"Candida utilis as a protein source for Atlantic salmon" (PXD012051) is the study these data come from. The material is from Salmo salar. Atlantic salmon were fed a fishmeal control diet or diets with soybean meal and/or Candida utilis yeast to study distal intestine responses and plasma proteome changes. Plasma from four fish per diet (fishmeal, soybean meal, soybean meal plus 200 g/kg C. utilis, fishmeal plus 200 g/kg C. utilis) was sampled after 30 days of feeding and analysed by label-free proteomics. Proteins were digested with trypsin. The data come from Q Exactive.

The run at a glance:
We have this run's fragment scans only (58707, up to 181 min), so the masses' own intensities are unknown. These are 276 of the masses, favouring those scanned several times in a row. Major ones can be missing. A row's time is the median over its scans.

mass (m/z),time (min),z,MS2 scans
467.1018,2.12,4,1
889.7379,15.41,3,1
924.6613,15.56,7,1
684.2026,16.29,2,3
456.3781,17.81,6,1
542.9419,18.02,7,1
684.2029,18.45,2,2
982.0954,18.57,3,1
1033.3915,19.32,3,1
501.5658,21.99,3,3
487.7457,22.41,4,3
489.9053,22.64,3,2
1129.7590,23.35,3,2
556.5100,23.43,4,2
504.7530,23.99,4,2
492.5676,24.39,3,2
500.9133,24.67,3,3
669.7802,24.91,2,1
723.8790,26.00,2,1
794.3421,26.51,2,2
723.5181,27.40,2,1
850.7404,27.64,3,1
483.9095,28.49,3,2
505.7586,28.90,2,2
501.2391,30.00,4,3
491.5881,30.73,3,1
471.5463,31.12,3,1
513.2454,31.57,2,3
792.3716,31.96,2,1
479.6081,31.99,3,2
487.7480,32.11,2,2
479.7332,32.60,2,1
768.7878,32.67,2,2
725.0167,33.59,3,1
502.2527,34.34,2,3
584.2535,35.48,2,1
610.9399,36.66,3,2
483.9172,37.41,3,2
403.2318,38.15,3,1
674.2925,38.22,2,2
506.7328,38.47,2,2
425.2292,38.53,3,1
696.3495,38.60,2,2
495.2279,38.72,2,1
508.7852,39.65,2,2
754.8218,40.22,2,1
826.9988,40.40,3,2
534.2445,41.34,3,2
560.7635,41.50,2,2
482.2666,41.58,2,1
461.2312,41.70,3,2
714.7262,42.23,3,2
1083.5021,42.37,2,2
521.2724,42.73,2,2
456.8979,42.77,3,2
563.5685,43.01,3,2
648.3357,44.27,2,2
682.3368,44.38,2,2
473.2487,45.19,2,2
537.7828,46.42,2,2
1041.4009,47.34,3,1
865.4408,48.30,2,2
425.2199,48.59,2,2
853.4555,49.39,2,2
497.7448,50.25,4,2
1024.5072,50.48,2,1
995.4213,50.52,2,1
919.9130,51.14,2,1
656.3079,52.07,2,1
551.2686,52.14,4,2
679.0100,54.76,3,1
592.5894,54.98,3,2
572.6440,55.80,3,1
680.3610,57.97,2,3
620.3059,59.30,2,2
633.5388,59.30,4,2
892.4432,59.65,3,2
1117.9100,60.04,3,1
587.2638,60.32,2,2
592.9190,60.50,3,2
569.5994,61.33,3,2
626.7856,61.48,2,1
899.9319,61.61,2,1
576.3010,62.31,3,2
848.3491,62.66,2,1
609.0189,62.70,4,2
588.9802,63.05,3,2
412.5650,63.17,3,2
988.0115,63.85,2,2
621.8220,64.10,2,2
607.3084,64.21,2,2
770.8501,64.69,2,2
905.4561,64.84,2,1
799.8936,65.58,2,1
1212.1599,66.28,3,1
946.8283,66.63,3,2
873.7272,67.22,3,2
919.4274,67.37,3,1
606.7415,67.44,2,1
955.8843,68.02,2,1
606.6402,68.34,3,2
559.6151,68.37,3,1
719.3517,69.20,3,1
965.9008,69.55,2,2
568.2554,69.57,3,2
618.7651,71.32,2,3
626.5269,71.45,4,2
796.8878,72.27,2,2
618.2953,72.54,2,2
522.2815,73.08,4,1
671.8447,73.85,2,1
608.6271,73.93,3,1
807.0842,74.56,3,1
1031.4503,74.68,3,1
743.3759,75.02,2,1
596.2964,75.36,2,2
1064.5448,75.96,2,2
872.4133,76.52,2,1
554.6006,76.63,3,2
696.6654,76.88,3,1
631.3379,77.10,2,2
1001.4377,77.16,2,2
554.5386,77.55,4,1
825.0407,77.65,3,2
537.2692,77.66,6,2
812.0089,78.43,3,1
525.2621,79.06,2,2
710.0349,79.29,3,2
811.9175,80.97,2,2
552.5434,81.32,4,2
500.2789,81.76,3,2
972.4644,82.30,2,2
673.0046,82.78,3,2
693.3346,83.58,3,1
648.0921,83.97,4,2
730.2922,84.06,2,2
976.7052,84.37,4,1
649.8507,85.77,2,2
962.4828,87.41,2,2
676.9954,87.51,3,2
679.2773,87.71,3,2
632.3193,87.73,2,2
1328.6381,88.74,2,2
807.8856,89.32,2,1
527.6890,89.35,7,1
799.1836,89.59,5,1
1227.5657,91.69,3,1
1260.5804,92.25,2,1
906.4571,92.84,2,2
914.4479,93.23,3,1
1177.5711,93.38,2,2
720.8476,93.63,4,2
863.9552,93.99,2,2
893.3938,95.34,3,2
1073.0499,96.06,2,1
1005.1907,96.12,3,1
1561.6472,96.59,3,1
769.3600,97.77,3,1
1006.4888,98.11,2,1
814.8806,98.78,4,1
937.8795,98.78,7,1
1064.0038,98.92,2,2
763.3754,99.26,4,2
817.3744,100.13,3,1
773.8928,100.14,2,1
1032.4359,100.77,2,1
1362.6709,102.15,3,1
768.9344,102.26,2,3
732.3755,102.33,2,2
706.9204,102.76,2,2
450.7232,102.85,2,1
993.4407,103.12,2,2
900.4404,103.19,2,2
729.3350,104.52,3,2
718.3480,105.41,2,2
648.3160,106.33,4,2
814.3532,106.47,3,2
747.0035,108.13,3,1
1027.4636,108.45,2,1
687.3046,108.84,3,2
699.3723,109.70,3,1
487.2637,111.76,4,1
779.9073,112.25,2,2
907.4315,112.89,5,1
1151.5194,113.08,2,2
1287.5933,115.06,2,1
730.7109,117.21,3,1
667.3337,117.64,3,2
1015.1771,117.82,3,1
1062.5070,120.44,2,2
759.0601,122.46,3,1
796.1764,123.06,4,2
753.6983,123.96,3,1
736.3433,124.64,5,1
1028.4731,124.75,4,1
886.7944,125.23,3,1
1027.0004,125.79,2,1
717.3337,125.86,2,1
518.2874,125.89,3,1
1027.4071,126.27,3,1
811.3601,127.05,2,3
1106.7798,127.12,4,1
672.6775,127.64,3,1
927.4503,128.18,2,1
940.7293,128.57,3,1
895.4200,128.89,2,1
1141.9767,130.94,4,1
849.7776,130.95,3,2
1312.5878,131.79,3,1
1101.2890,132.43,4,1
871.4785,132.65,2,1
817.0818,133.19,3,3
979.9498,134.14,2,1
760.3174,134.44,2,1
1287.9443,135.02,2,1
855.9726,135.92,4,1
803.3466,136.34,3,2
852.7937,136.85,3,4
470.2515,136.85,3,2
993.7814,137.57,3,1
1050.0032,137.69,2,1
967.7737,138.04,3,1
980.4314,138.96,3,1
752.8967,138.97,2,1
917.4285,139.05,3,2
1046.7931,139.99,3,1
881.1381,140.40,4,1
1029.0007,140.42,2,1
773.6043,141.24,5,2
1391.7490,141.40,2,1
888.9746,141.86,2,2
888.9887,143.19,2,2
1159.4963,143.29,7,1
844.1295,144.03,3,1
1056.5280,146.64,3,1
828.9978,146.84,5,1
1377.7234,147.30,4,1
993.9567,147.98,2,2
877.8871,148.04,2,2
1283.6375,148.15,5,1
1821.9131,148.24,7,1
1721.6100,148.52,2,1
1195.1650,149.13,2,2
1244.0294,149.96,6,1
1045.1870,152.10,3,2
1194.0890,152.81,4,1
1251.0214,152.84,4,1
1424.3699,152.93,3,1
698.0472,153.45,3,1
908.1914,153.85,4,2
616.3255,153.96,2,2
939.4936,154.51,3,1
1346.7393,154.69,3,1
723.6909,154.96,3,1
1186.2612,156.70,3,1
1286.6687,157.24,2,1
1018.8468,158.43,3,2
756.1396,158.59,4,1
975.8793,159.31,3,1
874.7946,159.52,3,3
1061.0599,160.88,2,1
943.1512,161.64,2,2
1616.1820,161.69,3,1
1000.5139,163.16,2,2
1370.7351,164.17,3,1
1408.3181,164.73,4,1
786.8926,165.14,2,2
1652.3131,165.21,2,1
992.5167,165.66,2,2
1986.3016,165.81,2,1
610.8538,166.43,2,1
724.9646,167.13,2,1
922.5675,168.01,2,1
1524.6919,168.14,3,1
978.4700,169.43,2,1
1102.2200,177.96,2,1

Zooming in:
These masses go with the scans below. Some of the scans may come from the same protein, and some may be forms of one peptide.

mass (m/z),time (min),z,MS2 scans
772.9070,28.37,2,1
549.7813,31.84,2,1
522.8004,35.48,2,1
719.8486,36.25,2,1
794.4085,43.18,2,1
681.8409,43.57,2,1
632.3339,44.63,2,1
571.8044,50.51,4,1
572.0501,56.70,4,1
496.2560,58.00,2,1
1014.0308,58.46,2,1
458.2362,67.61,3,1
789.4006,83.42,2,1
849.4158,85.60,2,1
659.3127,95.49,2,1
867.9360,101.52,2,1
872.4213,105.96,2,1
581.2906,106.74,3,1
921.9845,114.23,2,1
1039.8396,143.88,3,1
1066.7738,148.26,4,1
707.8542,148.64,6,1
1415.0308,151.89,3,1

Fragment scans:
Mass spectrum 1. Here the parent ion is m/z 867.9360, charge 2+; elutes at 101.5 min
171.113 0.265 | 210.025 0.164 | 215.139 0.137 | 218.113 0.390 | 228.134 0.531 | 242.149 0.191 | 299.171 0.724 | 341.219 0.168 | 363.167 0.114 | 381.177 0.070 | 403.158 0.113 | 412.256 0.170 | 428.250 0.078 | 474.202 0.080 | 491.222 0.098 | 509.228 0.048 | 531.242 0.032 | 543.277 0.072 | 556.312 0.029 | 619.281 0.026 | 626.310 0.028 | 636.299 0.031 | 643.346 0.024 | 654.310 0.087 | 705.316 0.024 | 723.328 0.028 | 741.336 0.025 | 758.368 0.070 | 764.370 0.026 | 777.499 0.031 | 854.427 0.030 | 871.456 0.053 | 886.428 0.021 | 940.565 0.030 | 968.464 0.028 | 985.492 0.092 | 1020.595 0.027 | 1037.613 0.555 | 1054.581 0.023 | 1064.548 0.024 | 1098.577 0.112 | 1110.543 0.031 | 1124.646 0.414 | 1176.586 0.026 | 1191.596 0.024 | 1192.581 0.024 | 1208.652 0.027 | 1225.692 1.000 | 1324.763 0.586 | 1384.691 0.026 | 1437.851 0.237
Interpretation: VQLSQSLDNLQQYAQ
ID confidence: 98%
Protein: Apolipoprotein A-I (APOA1, B5XBH3)
Peaks accounted for:
218.113 → y2+
228.134 → b2+
341.219 → b3+
363.167 → y3-H2O+
381.177 → y3+
428.250 → b4+
491.222 → y4-H2O+
556.312 → b5+
626.310 → b6-NH3+
643.346 → b6+
854.427 → b8-NH3+
871.456 → b8+
968.464 → b9-NH3+
985.492 → b9+
1098.577 → b10+

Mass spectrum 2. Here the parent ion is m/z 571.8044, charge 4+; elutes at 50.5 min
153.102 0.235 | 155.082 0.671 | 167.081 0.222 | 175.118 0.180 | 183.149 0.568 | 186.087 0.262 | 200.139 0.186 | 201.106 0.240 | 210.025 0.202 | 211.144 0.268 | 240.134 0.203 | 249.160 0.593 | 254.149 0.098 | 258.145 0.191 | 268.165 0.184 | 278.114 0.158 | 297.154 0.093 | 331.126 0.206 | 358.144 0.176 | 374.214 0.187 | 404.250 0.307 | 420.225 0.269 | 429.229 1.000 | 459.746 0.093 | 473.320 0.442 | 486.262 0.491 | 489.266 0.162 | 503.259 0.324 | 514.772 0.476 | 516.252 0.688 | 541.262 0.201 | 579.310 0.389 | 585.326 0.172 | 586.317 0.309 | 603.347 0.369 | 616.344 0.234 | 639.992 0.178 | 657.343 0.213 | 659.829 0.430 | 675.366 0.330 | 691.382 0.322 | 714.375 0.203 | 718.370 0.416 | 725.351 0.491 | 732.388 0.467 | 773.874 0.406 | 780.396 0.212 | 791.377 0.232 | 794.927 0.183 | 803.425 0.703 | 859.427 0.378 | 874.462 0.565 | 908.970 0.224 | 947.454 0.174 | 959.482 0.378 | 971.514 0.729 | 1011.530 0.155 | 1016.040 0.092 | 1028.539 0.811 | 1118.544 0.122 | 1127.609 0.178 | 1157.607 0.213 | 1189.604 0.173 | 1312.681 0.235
Interpretation: VGPLTNDFKGQVGPAAEQAKEK
ID confidence: 99%
Protein: Apolipoprotein A-I (APOA1, B5XBH3)
Peaks accounted for:
155.082 → int(GP)
183.149 → int(PL-CO)
186.087 → int(GQ)
200.139 → int(AK)
211.144 → int(PL)
240.134 → int(PAA)
254.149 → b3+
258.145 → y2-H2O+
268.165 → int(GPL)
297.154 → int(GPAA)
331.126 → int(TND)
404.250 → y3+
429.229 → y8-NH3++
486.262 → y9++
514.772 → y10++
541.262 → int(PLTND)
579.310 → b11++
585.326 → y5-H2O+
586.317 → y5-NH3+
603.347 → y5+
639.992 → y18+++
657.343 → b13++
714.375 → y6-H2O+
732.388 → y6+
803.425 → y7+
874.462 → y8+
908.970 → y17++
959.482 → y18++
971.514 → y9+
1011.530 → b10-H2O+
1016.040 → y19++
1028.539 → y10+
1127.609 → y11+
1157.607 → b11+
1312.681 → y13+

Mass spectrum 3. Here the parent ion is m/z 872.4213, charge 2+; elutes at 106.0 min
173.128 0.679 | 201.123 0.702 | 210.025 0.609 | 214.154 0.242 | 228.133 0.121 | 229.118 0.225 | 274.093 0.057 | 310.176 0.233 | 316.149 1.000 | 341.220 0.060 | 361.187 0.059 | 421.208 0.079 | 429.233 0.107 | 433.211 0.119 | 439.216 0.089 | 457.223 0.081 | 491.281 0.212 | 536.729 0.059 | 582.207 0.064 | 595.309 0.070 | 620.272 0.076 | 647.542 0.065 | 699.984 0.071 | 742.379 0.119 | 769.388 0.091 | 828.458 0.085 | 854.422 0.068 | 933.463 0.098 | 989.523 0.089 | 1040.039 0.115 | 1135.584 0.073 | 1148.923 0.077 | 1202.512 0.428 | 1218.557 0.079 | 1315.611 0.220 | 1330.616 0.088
Interpretation: SIDLLDDTEFK(+27.99)EYK
ID confidence: 90%
Protein: Apolipoprotein A-I (APOA1, B5XBH3)
Peaks accounted for:
173.128 → a2+
201.123 → b2+
229.118 → int(ID)
310.176 → y2+
316.149 → b3+
421.208 → y3-H2O+
429.233 → b4+
433.211 → int(EFK(+27.99))
439.216 → y3+
595.309 → y4+
742.379 → y5+
1202.512 → y9+
1315.611 → y10+

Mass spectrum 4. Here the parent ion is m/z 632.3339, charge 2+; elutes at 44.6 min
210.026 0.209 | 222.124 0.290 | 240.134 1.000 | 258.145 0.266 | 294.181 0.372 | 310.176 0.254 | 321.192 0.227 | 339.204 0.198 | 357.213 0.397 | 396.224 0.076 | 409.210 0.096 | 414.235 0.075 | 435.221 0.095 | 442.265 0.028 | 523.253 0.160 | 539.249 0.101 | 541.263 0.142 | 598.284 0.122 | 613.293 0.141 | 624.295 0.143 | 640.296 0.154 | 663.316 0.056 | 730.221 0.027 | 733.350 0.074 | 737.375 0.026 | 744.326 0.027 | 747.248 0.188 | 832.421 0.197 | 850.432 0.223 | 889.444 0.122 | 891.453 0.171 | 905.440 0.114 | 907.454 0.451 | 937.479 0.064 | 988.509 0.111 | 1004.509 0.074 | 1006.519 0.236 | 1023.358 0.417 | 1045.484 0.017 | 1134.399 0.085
Interpretation: EKVGP(+15.99)LTNDFK
ID confidence: 90%
Protein: Apolipoprotein A-I (APOA1, B5XBH3)
Peaks accounted for:
240.134 → b2-H2O+
258.145 → b2+
294.181 → y2+
339.204 → b3-H2O+
357.213 → b3+
396.224 → b4-H2O+
409.210 → y3+
414.235 → b4+
523.253 → y4+
624.295 → y5+
737.375 → y6+
832.421 → y7-H2O+
850.432 → y7+
889.444 → y8-H2O+
907.454 → y8+
988.509 → y9-H2O+
1006.519 → y9+

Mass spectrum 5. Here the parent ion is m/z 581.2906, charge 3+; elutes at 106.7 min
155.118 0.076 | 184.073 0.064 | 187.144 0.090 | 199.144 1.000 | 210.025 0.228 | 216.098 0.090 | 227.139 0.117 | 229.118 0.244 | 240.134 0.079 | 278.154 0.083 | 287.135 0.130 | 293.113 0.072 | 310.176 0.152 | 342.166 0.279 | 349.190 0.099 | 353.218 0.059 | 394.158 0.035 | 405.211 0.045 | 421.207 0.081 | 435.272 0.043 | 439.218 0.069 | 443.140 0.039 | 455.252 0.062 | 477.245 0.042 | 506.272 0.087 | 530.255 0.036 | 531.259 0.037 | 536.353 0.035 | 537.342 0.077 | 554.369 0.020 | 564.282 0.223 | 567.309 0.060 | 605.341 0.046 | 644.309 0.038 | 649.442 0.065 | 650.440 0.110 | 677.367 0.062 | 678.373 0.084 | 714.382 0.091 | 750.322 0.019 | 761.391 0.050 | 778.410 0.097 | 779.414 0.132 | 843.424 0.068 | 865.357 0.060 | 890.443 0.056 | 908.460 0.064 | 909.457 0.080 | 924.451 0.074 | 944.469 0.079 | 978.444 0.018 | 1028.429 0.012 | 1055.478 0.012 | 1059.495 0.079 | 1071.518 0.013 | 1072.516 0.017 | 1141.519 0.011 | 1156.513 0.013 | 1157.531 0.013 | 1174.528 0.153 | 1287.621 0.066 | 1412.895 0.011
Interpretation: (+26.02)-SIDLLDDTEFKEYK
ID confidence: 85%
Protein: Apolipoprotein A-I (APOA1, B5XBH3)
Peaks accounted for:
199.144 → a2+
227.139 → b2+
229.118 → int(ID)
293.113 → int(EY)
310.176 → y2+
342.166 → b3+
405.211 → int(EFK)
421.207 → y3-H2O+
439.218 → y3+
455.252 → b4+
530.255 → y8++
567.309 → y4+
644.309 → y10++
714.382 → y5+
843.424 → y6+
944.469 → y7+
1059.495 → y8+
1156.513 → y9-H2O+
1157.531 → b10-H2O+
1174.528 → y9+
1287.621 → y10+

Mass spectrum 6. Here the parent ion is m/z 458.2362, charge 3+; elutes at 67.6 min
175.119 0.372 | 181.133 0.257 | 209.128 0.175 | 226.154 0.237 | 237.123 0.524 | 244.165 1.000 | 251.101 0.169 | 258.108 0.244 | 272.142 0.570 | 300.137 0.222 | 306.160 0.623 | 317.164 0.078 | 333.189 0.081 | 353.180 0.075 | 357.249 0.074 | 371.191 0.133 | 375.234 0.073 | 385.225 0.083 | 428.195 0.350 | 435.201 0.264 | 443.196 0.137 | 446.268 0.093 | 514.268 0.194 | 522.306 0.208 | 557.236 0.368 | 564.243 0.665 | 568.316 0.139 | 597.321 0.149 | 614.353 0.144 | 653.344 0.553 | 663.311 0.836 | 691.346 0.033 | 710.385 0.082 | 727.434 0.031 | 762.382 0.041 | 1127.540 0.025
Interpretation: (+26.02)-VKMEPVVEEMR
ID confidence: 85%
Protein: Apolipoprotein A-I (APOA1, B5XBH3)
Peaks accounted for:
175.119 → y1+
306.160 → y2+
385.225 → b3+
435.201 → y3+
514.268 → b4+
564.243 → y4+
663.311 → y5+
710.385 → b6+
762.382 → y6+

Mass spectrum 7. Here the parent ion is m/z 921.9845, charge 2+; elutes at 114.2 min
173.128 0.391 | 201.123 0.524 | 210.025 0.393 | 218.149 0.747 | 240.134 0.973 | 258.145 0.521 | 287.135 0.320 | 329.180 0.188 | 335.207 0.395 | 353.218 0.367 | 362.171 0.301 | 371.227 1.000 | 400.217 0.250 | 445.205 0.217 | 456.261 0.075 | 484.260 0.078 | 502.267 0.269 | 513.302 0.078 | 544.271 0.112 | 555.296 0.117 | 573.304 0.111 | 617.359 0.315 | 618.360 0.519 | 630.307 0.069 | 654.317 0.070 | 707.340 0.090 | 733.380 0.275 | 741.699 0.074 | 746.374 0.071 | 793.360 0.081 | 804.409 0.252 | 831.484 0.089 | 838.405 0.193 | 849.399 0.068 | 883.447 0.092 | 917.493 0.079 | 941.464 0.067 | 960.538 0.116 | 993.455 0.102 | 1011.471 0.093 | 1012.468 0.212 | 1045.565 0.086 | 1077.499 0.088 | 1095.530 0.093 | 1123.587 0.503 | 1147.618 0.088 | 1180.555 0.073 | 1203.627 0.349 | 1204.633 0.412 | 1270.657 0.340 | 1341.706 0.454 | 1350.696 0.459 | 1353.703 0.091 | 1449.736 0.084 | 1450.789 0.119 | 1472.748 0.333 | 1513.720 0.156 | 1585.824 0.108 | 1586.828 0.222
Interpretation: EKLMAFYETISQAIKA
ID confidence: 99%
Protein: Apolipoprotein A-I (APOA1, B5XBH3)
Peaks accounted for:
201.123 → y2-NH3+
218.149 → y2+
240.134 → b2-H2O+
258.145 → b2+
287.135 → int(SQA)
329.180 → int(ISQ)
353.218 → b3-H2O+
371.227 → b3+
400.217 → int(ISQA)
484.260 → b4-H2O+
502.267 → b4+
513.302 → y5-NH3+
555.296 → b5-H2O+
573.304 → b5+
617.359 → y6+
804.409 → b14-H2O++
831.484 → y8+
883.447 → b7+
960.538 → y9+
1012.468 → b8+
1095.530 → b9-H2O+
1123.587 → y10+
1270.657 → y11+
1341.706 → y12+
1472.748 → y13+
1585.824 → y14+

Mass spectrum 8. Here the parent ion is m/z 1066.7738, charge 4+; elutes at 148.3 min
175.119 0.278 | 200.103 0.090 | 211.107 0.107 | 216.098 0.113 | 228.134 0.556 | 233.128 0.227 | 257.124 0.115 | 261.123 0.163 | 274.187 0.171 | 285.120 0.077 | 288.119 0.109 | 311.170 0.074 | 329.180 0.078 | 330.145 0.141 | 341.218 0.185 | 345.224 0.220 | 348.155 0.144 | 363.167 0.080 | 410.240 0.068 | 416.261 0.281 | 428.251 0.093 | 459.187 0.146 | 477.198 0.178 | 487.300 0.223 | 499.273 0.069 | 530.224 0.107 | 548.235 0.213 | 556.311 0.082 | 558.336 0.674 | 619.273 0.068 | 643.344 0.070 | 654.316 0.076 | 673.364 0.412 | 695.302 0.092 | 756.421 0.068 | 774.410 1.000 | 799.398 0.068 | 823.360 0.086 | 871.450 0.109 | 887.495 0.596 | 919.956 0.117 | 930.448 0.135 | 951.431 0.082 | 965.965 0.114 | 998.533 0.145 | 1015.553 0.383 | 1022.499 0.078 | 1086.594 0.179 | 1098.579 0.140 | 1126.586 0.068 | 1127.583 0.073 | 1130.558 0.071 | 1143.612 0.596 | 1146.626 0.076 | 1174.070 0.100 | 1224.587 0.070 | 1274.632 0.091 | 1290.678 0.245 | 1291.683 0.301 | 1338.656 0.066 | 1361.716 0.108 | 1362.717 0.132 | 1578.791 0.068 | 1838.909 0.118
Compared with scan 1, the neutral mass is about 2529.21 Da heavier. Recurring here: scan 1's b2+, b3+, b4+, b5+, b6+, b8+ and b10+.
Interpretation: VQLSQSLDNLQQYAQTTSQSLAPYSEAFGAQLTDAAAAVR plus a sodium ion in place of a proton (+21.982 Da), site not determined
ID confidence: 90%
Protein: Apolipoprotein A-I (APOA1, B5XBH3)
Peaks accounted for:
175.119 → y1+
200.103 → int(AQ)
211.107 → b2-NH3+
216.098 → int(SQ)
228.134 → b2+
233.128 → int(PY-CO)
257.124 → int(QQ)
261.123 → int(PY)
274.187 → y2+
288.119 → int(TDA)
311.170 → int(QLS-H2O)
329.180 → int(QLS)
330.145 → int(PYS-H2O)
341.218 → b3+
345.224 → y3+
348.155 → int(PYS)
363.167 → int(QYA)
410.240 → b4-H2O+
416.261 → y4+
428.251 → b4+
487.300 → y5+
499.273 → y10-H2O++
556.311 → b5+
558.336 → y6+
643.344 → b6+
673.364 → y7+
756.421 → b7+
774.410 → y8+
871.450 → b8+
887.495 → y9+
930.448 → y18++
965.965 → y19++
998.533 → y10-NH3+
1015.553 → y10+
1022.499 → y20++
1086.594 → y11+
1098.579 → b10+
1126.586 → y12-NH3+
1127.583 → y12-NH3+ iso1
1143.612 → y12+
1290.678 → y13+
1291.683 → y13+ iso1
1338.656 → y26++
1361.716 → y14+
1362.717 → y14+ iso1

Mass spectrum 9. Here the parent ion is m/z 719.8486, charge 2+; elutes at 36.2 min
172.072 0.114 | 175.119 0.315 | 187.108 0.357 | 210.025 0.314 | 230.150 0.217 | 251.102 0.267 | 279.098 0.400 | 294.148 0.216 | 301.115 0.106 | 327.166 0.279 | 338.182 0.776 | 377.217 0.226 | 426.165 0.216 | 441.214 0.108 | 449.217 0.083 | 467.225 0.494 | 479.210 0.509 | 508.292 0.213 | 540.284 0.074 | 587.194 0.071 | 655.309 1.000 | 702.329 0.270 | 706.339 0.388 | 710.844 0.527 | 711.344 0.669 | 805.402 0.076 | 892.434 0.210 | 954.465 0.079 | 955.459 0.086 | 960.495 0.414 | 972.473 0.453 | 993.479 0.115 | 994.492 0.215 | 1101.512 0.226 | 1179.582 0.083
Interpretation: EVLDKHIDEYR, carrying a sodium ion in place of a proton (+21.982 Da) at an undetermined site
ID confidence: 90%
Protein: Apolipoprotein A-I (APOA1, B5XBH3)
Peaks accounted for:
175.119 → y1+
251.102 → b2+
338.182 → y2+
449.217 → y3-H2O+
467.225 → y3+
479.210 → b4+
710.844 → parent-H2O++
711.344 → parent-NH3++
954.465 → b8-H2O+
955.459 → b8-NH3+
960.495 → y7+
972.473 → b8+
1101.512 → b9+

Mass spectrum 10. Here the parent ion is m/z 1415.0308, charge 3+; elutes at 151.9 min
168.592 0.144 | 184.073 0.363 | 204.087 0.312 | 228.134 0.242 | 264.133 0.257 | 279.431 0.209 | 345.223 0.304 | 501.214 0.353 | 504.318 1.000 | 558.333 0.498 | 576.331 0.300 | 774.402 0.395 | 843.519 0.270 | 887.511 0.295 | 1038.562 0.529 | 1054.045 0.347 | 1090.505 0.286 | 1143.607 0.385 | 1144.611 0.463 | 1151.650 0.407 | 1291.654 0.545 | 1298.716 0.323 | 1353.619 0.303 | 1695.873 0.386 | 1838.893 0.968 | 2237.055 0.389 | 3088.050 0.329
Compared with scan 8, the neutral mass is about 21.00 Da lighter. Recurring here: that scan's b2+, y3+, y6+, y8+ and y9+.
Interpretation: VQLSQSLDNLQQYAQTTSQSLAPYSEAFGAQ(+0.98)LTDAAAAVR
ID confidence: 50%
Protein: Apolipoprotein A-I (APOA1, B5XBH3), if the peptide is right
Peaks accounted for:
228.134 → b2+
345.223 → y3+
558.333 → y6+
774.402 → y8+
887.511 → y9+
1144.611 → y12+
1291.654 → y13+
1838.893 → y18+

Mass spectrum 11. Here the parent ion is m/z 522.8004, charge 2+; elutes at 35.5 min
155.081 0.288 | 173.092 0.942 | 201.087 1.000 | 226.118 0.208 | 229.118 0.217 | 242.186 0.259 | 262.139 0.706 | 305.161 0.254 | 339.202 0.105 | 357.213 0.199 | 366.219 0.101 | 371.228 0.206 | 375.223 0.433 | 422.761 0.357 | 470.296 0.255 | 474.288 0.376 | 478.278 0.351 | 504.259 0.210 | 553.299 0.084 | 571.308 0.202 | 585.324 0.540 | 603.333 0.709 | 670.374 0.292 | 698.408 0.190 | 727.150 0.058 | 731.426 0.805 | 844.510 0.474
Interpretation: AELKEVLDK
ID confidence: 99%
Protein: Apolipoprotein A-I (APOA1, B5XBH3)
Peaks accounted for:
173.092 → a2+
201.087 → b2+
229.118 → int(EV)
242.186 → int(LK)
262.139 → y2+
357.213 → y3-H2O+
366.219 → y6++
371.228 → int(ELK)
375.223 → y3+
422.761 → y7++
470.296 → int(LKEV)
474.288 → y4+
478.278 → y8-H2O++
553.299 → b5-H2O+
571.308 → b5+
585.324 → y5-H2O+
603.333 → y5+
670.374 → b6+
731.426 → y6+
844.510 → y7+

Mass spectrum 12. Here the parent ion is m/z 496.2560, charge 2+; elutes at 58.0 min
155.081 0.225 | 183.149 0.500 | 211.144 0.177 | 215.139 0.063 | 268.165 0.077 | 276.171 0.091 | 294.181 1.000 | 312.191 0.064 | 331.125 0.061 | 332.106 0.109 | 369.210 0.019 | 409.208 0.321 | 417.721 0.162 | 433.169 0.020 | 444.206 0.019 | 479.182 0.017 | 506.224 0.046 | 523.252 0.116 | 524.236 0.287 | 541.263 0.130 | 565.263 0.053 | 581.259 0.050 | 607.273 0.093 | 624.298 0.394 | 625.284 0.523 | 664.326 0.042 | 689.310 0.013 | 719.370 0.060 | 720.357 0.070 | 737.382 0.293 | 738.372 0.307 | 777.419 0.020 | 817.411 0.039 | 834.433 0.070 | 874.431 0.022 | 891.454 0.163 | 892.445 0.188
Interpretation: not identified

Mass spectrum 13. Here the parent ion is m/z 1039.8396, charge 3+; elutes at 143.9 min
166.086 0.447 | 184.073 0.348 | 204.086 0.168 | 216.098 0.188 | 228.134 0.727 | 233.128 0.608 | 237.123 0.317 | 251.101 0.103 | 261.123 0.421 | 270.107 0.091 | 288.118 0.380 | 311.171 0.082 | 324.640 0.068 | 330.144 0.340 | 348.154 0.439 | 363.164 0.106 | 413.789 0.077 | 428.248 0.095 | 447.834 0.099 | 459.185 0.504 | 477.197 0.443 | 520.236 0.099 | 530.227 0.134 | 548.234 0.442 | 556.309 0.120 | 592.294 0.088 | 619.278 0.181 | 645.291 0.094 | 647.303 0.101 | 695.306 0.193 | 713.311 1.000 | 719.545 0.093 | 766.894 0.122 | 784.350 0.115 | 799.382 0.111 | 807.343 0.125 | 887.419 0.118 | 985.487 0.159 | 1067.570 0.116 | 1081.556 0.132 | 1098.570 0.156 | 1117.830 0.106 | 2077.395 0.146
Compared with scan 1, the neutral mass is about 1382.64 Da heavier. Shared peaks include that scan's b2+, b4+, b5+, b9+ and b10+.
Interpretation: VQLSQSLDNLQQYAQTTSQSLAPYSEAF
ID confidence: 90%
Protein: Apolipoprotein A-I (APOA1, B5XBH3)
Peaks accounted for:
166.086 → y1+
228.134 → b2+
237.123 → y2+
270.107 → int(SEA-H2O)
288.118 → int(SEA)
348.154 → y3-H2O+
363.164 → int(QYA)
428.248 → b4+
477.197 → int(PYSE)
548.234 → int(PYSEA)
556.309 → b5+
695.306 → y6-H2O+
713.311 → y6+
784.350 → y7+
985.487 → b9+
1081.556 → b10-NH3+
1098.570 → b10+

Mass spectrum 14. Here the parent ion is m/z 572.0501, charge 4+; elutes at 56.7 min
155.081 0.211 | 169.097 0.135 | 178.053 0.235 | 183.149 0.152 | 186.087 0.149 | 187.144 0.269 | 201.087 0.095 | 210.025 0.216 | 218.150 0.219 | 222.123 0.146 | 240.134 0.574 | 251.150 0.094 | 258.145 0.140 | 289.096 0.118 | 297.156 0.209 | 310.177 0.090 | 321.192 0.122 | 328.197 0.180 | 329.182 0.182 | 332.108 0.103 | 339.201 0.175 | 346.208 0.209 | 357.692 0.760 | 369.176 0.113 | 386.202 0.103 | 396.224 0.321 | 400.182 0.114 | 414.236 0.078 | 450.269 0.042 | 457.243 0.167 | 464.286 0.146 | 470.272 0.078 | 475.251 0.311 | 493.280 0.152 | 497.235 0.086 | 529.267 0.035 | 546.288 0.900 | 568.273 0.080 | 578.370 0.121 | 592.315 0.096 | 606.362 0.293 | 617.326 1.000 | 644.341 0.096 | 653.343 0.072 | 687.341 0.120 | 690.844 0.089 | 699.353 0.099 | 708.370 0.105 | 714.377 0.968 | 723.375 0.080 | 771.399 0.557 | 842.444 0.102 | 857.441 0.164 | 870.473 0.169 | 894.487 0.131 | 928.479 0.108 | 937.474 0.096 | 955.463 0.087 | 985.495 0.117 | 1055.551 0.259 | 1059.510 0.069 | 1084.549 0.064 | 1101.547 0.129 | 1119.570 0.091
Interpretation: EKVGPLTN(+0.98)DFKGQVGPAAEQAK
ID confidence: 95%
Protein: Apolipoprotein A-I (APOA1, B5XBH3)
Peaks accounted for:
155.081 → int(GP)
169.097 → int(PA)
186.087 → int(GQ)
201.087 → int(AE)
218.150 → y2+
240.134 → b2-H2O+
258.145 → b2+
297.156 → int(GPAA)
328.197 → y3-H2O+
329.182 → y3-NH3+
332.108 → int(TN(+0.98)D)
339.201 → b3-H2O+
346.208 → y3+
357.692 → y7++
369.176 → int(PAAE)
386.202 → y8++
396.224 → b4-H2O+
400.182 → int(AAEQ)
414.236 → b4+
457.243 → y4-H2O+
475.251 → y4+
493.280 → b5-H2O+
497.235 → int(PAAEQ)
529.267 → y5-NH3+
546.288 → y5+
568.273 → int(PAAEQA)
606.362 → b6-H2O+
617.326 → y6+
644.341 → b12++
699.353 → b13-H2O++
708.370 → b13++
714.377 → y7+
723.375 → y14++
771.399 → y8+
870.473 → y9+
937.474 → b9-H2O+
955.463 → b9+
1055.551 → y11+

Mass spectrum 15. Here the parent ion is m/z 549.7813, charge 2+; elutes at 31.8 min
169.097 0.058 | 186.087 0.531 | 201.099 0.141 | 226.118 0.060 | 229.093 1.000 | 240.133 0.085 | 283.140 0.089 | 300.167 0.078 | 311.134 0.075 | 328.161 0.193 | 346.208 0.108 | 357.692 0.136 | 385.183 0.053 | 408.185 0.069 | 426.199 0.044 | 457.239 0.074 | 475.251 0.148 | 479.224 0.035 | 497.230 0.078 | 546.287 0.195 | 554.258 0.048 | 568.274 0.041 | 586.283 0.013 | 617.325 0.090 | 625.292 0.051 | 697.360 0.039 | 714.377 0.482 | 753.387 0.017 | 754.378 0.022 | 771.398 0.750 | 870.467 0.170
Relative to scan 14, this peptide measures about 1186.62 Da lighter. Shared peaks include that scan's y3+, y4+, y5+, y6+, y7+, y7++, y8+ and y9+.
Interpretation: (+43.01)-GQVGPAAEQAK
ID confidence: 85%
Protein: Apolipoprotein A-I (APOA1, B5XBH3)
Peaks accounted for:
169.097 → int(PA)
201.099 → a2+
226.118 → int(GPA)
229.093 → b2+
240.133 → int(PAA)
300.167 → a3+
311.134 → b3-NH3+
328.161 → b3+
346.208 → y3+
357.692 → y7++
385.183 → b4+
457.239 → y4-H2O+
475.251 → y4+
546.287 → y5+
568.274 → int(PAAEQA)
617.325 → y6+
714.377 → y7+
753.387 → y8-H2O+
754.378 → y8-NH3+
771.398 → y8+
870.467 → y9+

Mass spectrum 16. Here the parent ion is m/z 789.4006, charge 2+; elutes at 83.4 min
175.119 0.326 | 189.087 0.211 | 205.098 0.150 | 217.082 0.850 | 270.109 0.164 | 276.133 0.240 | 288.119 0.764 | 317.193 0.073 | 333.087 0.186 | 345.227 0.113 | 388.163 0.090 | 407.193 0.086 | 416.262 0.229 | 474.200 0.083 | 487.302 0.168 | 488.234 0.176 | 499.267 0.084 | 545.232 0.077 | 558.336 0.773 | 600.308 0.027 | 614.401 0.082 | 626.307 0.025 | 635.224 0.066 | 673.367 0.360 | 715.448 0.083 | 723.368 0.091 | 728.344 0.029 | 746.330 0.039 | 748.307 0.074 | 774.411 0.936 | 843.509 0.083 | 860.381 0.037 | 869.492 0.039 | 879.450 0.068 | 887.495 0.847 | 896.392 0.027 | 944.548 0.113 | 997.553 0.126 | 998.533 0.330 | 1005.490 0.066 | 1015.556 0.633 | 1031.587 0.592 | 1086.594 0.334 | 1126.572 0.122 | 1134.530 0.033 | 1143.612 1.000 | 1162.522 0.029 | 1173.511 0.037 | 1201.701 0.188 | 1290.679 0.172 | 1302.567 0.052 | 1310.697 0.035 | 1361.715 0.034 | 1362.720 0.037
Relative to scan 8, this peptide measures about 2686.28 Da lighter. The peaks in common include that scan's y7+, y8+, y9+, y10+, y11+, y12+, y13+ and y14+.
Interpretation: SEAFGAQLTDAAAAVR
ID confidence: 99%
Protein: Apolipoprotein A-I (APOA1, B5XBH3)
Peaks accounted for:
175.119 → y1+
189.087 → a2+
205.098 → int(FG)
217.082 → b2+
270.109 → b3-H2O+
276.133 → int(AFG)
288.119 → b3+
345.227 → y3+
416.262 → y4+
474.200 → b5-H2O+
487.302 → y5+
545.232 → b6-H2O+
558.336 → y6+
673.367 → y7+
774.411 → y8+
869.492 → y9-H2O+
887.495 → y9+
997.553 → y10-H2O+
998.533 → y10-NH3+
1015.556 → y10+
1086.594 → y11+
1143.612 → y12+
1290.679 → y13+
1361.715 → y14+
1362.720 → y14+ iso1

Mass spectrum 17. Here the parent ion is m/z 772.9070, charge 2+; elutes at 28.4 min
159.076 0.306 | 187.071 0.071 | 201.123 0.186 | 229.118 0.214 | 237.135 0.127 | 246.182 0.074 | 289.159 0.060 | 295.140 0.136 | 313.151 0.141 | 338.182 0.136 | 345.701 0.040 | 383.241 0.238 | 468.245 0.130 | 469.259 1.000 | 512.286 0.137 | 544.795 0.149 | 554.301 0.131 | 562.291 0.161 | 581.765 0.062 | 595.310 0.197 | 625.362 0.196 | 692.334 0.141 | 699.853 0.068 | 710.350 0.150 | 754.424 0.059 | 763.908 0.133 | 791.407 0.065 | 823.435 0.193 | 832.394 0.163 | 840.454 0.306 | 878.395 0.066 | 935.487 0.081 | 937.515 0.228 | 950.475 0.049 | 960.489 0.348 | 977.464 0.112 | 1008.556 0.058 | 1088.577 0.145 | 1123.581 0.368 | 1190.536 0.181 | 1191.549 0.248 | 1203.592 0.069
Interpretation: EVLDKHIDEYRK
ID confidence: 99%
Protein: Apolipoprotein A-I (APOA1, B5XBH3)
Peaks accounted for:
201.123 → a2+
229.118 → b2+
544.795 → y8++
595.310 → y4+
692.334 → y5-H2O+
699.853 → b11++
710.350 → y5+
763.908 → parent-H2O++
823.435 → y6+
960.489 → y7+
1088.577 → y8+
1203.592 → y9+

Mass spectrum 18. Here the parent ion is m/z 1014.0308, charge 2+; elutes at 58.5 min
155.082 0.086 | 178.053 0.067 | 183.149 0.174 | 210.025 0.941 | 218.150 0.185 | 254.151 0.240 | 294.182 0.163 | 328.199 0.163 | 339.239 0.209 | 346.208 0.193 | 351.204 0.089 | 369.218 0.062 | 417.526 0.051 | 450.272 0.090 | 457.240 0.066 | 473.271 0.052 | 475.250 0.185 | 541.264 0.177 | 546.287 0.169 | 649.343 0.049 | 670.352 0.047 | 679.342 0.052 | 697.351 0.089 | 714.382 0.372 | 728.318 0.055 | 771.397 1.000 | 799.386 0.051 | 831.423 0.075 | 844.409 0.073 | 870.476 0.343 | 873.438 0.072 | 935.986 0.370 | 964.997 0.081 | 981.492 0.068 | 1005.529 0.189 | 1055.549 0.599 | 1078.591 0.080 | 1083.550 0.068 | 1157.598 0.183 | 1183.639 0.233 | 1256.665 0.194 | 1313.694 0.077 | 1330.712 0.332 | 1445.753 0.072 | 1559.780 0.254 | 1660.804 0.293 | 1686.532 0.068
Relative to scan 2, the neutral mass is about 257.14 Da lighter. Recurring here: scan 2's b3+ and b11+. Moved by the same mass: scan 2's y5+ to 346.208 (y3+ here), y6+ to 475.250 (y4+ here), y7+ to 546.287 (y5+ here), y9+ to 714.382 (y7+ here), y10+ to 771.397 (y8+ here).
Interpretation: VGPLTNDFKGQVGPAAEQAK
ID confidence: 99%
Protein: Apolipoprotein A-I (APOA1, B5XBH3)
Peaks accounted for:
155.082 → int(GP)
218.150 → y2+
254.151 → b3+
328.199 → y3-H2O+
346.208 → y3+
450.272 → b5-H2O+
457.240 → y4-H2O+
475.250 → y4+
541.264 → int(PLTND)
546.287 → y5+
679.342 → b7-H2O+
697.351 → b7+
714.382 → y7+
771.397 → y8+
844.409 → b8+
870.476 → y9+
935.986 → y18++
981.492 → y10-NH3+
1005.529 → parent-NH3++
1055.549 → y11+
1157.598 → b11+
1183.639 → y12+
1256.665 → b12+
1313.694 → b13+
1330.712 → y13+
1445.753 → y14+
1559.780 → y15+
1660.804 → y16+

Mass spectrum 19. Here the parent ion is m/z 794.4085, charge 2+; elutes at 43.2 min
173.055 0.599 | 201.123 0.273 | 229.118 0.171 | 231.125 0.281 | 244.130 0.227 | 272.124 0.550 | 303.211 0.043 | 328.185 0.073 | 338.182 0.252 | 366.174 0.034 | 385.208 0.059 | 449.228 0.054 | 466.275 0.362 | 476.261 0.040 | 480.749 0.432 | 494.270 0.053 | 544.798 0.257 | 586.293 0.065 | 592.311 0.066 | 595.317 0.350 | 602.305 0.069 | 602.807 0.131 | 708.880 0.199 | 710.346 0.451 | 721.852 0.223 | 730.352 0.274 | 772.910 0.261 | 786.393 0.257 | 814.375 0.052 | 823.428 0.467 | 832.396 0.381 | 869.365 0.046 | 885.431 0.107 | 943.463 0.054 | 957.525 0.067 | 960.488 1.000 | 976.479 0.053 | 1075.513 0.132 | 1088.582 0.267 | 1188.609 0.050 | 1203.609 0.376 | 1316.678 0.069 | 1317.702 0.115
Against scan 17, this peptide measures about 43.00 Da heavier. The peaks in common include scan 17's y4+, y5+, y6+, y7+, y8+, y8++ and y9+. Moved by the same mass: scan 17's b2+ to 272.124.
Interpretation: (+43.01)-EVLDKHIDEYRK
ID confidence: 90%
Protein: Apolipoprotein A-I (APOA1, B5XBH3)
Peaks accounted for:
173.055 → b1+
201.123 → int(LD-CO)
229.118 → int(LD)
244.130 → a2+
272.124 → b2+
303.211 → y2+
328.185 → int(VLD)
366.174 → int(HID)
385.208 → b3+
466.275 → y3+
480.749 → y7++
494.270 → int(LDKH)
544.798 → y8++
595.317 → y4+
602.305 → y9++
710.346 → y5+
823.428 → y6+
943.463 → y7-NH3+
960.488 → y7+
976.479 → b8-NH3+
1088.582 → y8+
1203.609 → y9+
1316.678 → y10+

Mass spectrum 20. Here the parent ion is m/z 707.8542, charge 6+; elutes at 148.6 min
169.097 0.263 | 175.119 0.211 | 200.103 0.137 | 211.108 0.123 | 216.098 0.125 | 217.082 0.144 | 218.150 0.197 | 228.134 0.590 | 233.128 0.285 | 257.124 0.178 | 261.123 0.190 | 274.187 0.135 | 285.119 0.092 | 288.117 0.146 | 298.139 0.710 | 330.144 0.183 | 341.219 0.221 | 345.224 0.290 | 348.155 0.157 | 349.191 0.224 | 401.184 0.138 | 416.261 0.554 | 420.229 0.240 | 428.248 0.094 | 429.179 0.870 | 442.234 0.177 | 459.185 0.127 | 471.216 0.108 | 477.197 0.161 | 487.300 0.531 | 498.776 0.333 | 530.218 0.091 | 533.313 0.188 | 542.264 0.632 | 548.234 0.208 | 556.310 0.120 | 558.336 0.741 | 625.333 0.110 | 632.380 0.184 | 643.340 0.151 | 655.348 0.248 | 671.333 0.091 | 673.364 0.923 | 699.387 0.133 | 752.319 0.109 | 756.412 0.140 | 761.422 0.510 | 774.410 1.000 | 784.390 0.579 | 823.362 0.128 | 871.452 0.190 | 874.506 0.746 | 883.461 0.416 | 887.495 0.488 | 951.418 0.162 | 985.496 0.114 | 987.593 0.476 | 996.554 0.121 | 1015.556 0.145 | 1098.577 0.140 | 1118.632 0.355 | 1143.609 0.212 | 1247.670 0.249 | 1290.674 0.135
Compared with scan 8, the neutral mass is about 21.98 Da lighter. Recurring here: scan 8's y5+, y6+, y7+, y8+, y9+, y10+, y12+ and y13+.
Interpretation: VQLSQSLDNLQQYAQTTSQSLAPYSEAFGAQLTDAAAAVR
ID confidence: 99%
Protein: Apolipoprotein A-I (APOA1, B5XBH3)
Peaks accounted for:
169.097 → int(AP)
175.119 → y1+
200.103 → int(AQ)
211.108 → b2-NH3+
216.098 → int(SQ)
217.082 → int(SE)
228.134 → b2+
233.128 → int(PY-CO)
257.124 → int(QQ)
261.123 → int(PY)
274.187 → y2+
288.117 → int(SEA)
330.144 → int(PYS-H2O)
341.219 → b3+
345.224 → y3+
348.155 → int(PYS)
416.261 → y4+
428.248 → b4+
471.216 → int(DNLQ)
477.197 → int(PYSE)
487.300 → y5+
548.234 → int(PYSEA)
556.310 → b5+
558.336 → y6+
625.333 → b6-H2O+
643.340 → b6+
655.348 → y7-H2O+
673.364 → y7+
774.410 → y8+
871.452 → b8+
887.495 → y9+
985.496 → b9+
1015.556 → y10+
1098.577 → b10+
1143.609 → y12+
1290.674 → y13+

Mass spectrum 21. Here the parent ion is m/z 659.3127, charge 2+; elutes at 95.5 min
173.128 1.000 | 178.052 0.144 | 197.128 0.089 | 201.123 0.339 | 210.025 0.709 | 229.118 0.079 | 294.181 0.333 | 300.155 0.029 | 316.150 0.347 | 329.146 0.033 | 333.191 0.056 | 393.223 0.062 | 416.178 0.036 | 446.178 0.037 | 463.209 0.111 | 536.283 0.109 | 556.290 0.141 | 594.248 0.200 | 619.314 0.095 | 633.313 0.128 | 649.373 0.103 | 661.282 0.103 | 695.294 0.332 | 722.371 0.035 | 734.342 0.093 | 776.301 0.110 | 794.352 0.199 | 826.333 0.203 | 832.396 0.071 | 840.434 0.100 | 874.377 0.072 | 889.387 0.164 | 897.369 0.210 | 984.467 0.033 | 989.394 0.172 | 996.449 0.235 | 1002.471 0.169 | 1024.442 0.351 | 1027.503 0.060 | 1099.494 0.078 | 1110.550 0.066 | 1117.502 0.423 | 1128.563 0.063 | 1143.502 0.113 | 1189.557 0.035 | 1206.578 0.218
Relative to scan 3, this peptide measures about 426.22 Da lighter. The peaks in common include that scan's b2+ and b3+. Moved by the same mass: that scan's y9+ to 776.301 (y6+ here), y10+ to 889.387 (y7+ here).
Interpretation: SIDLLDDTEFK, carrying a sodium ion in place of a proton (+21.982 Da) at an undetermined site
ID confidence: 90%
Protein: Apolipoprotein A-I (APOA1, B5XBH3)
Peaks accounted for:
173.128 → a2+
201.123 → b2+
229.118 → int(ID)
294.181 → y2+
316.150 → b3+
661.282 → y5+
776.301 → y6+
794.352 → b7+
889.387 → y7+
984.467 → y8-H2O+
996.449 → a9+
1002.471 → y8+
1024.442 → b9+
1099.494 → y9-H2O+
1117.502 → y9+

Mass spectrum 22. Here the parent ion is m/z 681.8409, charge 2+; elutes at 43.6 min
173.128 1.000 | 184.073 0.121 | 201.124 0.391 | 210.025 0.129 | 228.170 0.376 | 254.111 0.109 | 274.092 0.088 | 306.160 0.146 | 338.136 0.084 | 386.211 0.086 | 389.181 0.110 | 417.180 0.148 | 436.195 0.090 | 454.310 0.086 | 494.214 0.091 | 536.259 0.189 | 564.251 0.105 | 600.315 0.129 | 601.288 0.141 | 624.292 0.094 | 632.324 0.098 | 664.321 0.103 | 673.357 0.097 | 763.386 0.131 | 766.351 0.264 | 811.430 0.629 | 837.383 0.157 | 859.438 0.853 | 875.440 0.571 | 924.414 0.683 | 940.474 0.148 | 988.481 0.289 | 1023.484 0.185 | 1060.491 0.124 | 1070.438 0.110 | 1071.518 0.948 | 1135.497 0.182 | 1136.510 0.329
Interpretation: VKM(+15.99)EPVVEEMR
ID confidence: 99%
Protein: Apolipoprotein A-I (APOA1, B5XBH3)
Peaks accounted for:
228.170 → b2+
306.160 → y2+
564.251 → y4+
859.438 → y7+
988.481 → y8+
1071.518 → y9-CH4SO+
1135.497 → y9+

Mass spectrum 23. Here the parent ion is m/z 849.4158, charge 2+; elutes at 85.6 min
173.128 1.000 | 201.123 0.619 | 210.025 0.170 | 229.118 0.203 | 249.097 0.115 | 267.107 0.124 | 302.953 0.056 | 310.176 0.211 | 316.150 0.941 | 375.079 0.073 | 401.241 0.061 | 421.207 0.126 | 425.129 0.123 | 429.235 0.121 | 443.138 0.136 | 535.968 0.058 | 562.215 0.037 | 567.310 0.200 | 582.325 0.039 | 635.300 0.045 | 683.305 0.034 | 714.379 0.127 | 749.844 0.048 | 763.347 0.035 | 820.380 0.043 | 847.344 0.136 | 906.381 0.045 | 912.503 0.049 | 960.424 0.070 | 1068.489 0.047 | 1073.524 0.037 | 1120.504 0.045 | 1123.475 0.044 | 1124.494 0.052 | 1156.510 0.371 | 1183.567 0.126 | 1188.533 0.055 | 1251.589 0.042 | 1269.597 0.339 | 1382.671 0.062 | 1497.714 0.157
Interpretation: SIDLLD(-18.01)DTEFKEYK
ID confidence: 35%
Runners-up: SIDLLDD(-18.01)TEFKEYK (35%); SIDLLDDT(-18.01)EFKEYK (10%); SIDLLDDTE(-18.01)FKEYK (10%)
Protein: Apolipoprotein A-I (APOA1, B5XBH3)
Fragments explained for the first candidate:
173.128 → a2+
201.123 → b2+
229.118 → int(ID)
310.176 → y2+
316.150 → b3+
401.241 → a4+
421.207 → y3-H2O+
429.235 → b4+
443.138 → int(D(-18.01)DTE)
567.310 → y4+
635.300 → y10++
714.379 → y5+
1156.510 → y9+
1251.589 → y10-H2O+
1269.597 → y10+
1382.671 → y11+
1497.714 → y12+

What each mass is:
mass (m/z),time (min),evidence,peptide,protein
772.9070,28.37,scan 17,EVLDKHIDEYRK,APOA1
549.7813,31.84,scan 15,(+43.01)-GQVGPAAEQAK,APOA1
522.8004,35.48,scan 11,AELKEVLDK,APOA1
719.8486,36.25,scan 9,"EVLDKHIDEYR and a sodium ion in place of a proton (+21.982 Da), position not fixed by the fragments",APOA1
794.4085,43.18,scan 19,(+43.01)-EVLDKHIDEYRK,APOA1
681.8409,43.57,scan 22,VKM(+15.99)EPVVEEMR,APOA1
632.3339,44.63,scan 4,EKVGP(+15.99)LTNDFK,APOA1
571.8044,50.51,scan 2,VGPLTNDFKGQVGPAAEQAKEK,APOA1
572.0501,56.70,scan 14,EKVGPLTN(+0.98)DFKGQVGPAAEQAK,APOA1
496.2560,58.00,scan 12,unlabelled,-
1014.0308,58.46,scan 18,VGPLTNDFKGQVGPAAEQAK,APOA1
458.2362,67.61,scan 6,(+26.02)-VKMEPVVEEMR,APOA1
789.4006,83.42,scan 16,SEAFGAQLTDAAAAVR,APOA1
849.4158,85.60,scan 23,SIDLLD(-18.01)DTEFKEYK (site uncertain),APOA1
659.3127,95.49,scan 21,SIDLLDDTEFK with a sodium ion in place of a proton (+21.982 Da); the site is not settled,APOA1
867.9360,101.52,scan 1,VQLSQSLDNLQQYAQ,APOA1
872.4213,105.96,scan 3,SIDLLDDTEFK(+27.99)EYK,APOA1
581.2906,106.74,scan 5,(+26.02)-SIDLLDDTEFKEYK,APOA1
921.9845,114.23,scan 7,EKLMAFYETISQAIKA,APOA1
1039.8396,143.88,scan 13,VQLSQSLDNLQQYAQTTSQSLAPYSEAF,APOA1
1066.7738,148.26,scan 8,"VQLSQSLDNLQQYAQTTSQSLAPYSEAFGAQLTDAAAAVR, carrying a sodium ion in place of a proton (+21.982 Da) at an undetermined site",APOA1
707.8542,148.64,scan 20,VQLSQSLDNLQQYAQTTSQSLAPYSEAFGAQLTDAAAAVR,APOA1
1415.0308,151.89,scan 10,VQLSQSLDNLQQYAQTTSQSLAPYSEAFGAQ(+0.98)LTDAAAAVR (uncertain),"APOA1, if the peptide is right"

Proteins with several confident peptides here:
- Scans 1, 2, 3, 4, 5, 6, 7, 8, 9, 11, 13, 14, 15, 16, 17, 18, 19, 20, 21, 22 and 23: 16 peptides of Apolipoprotein A-I (APOA1, B5XBH3). These scans cover residues 50-103, 122-137, 159-169 and 225-262 of its 262 residues. Scan 10 may belong here too.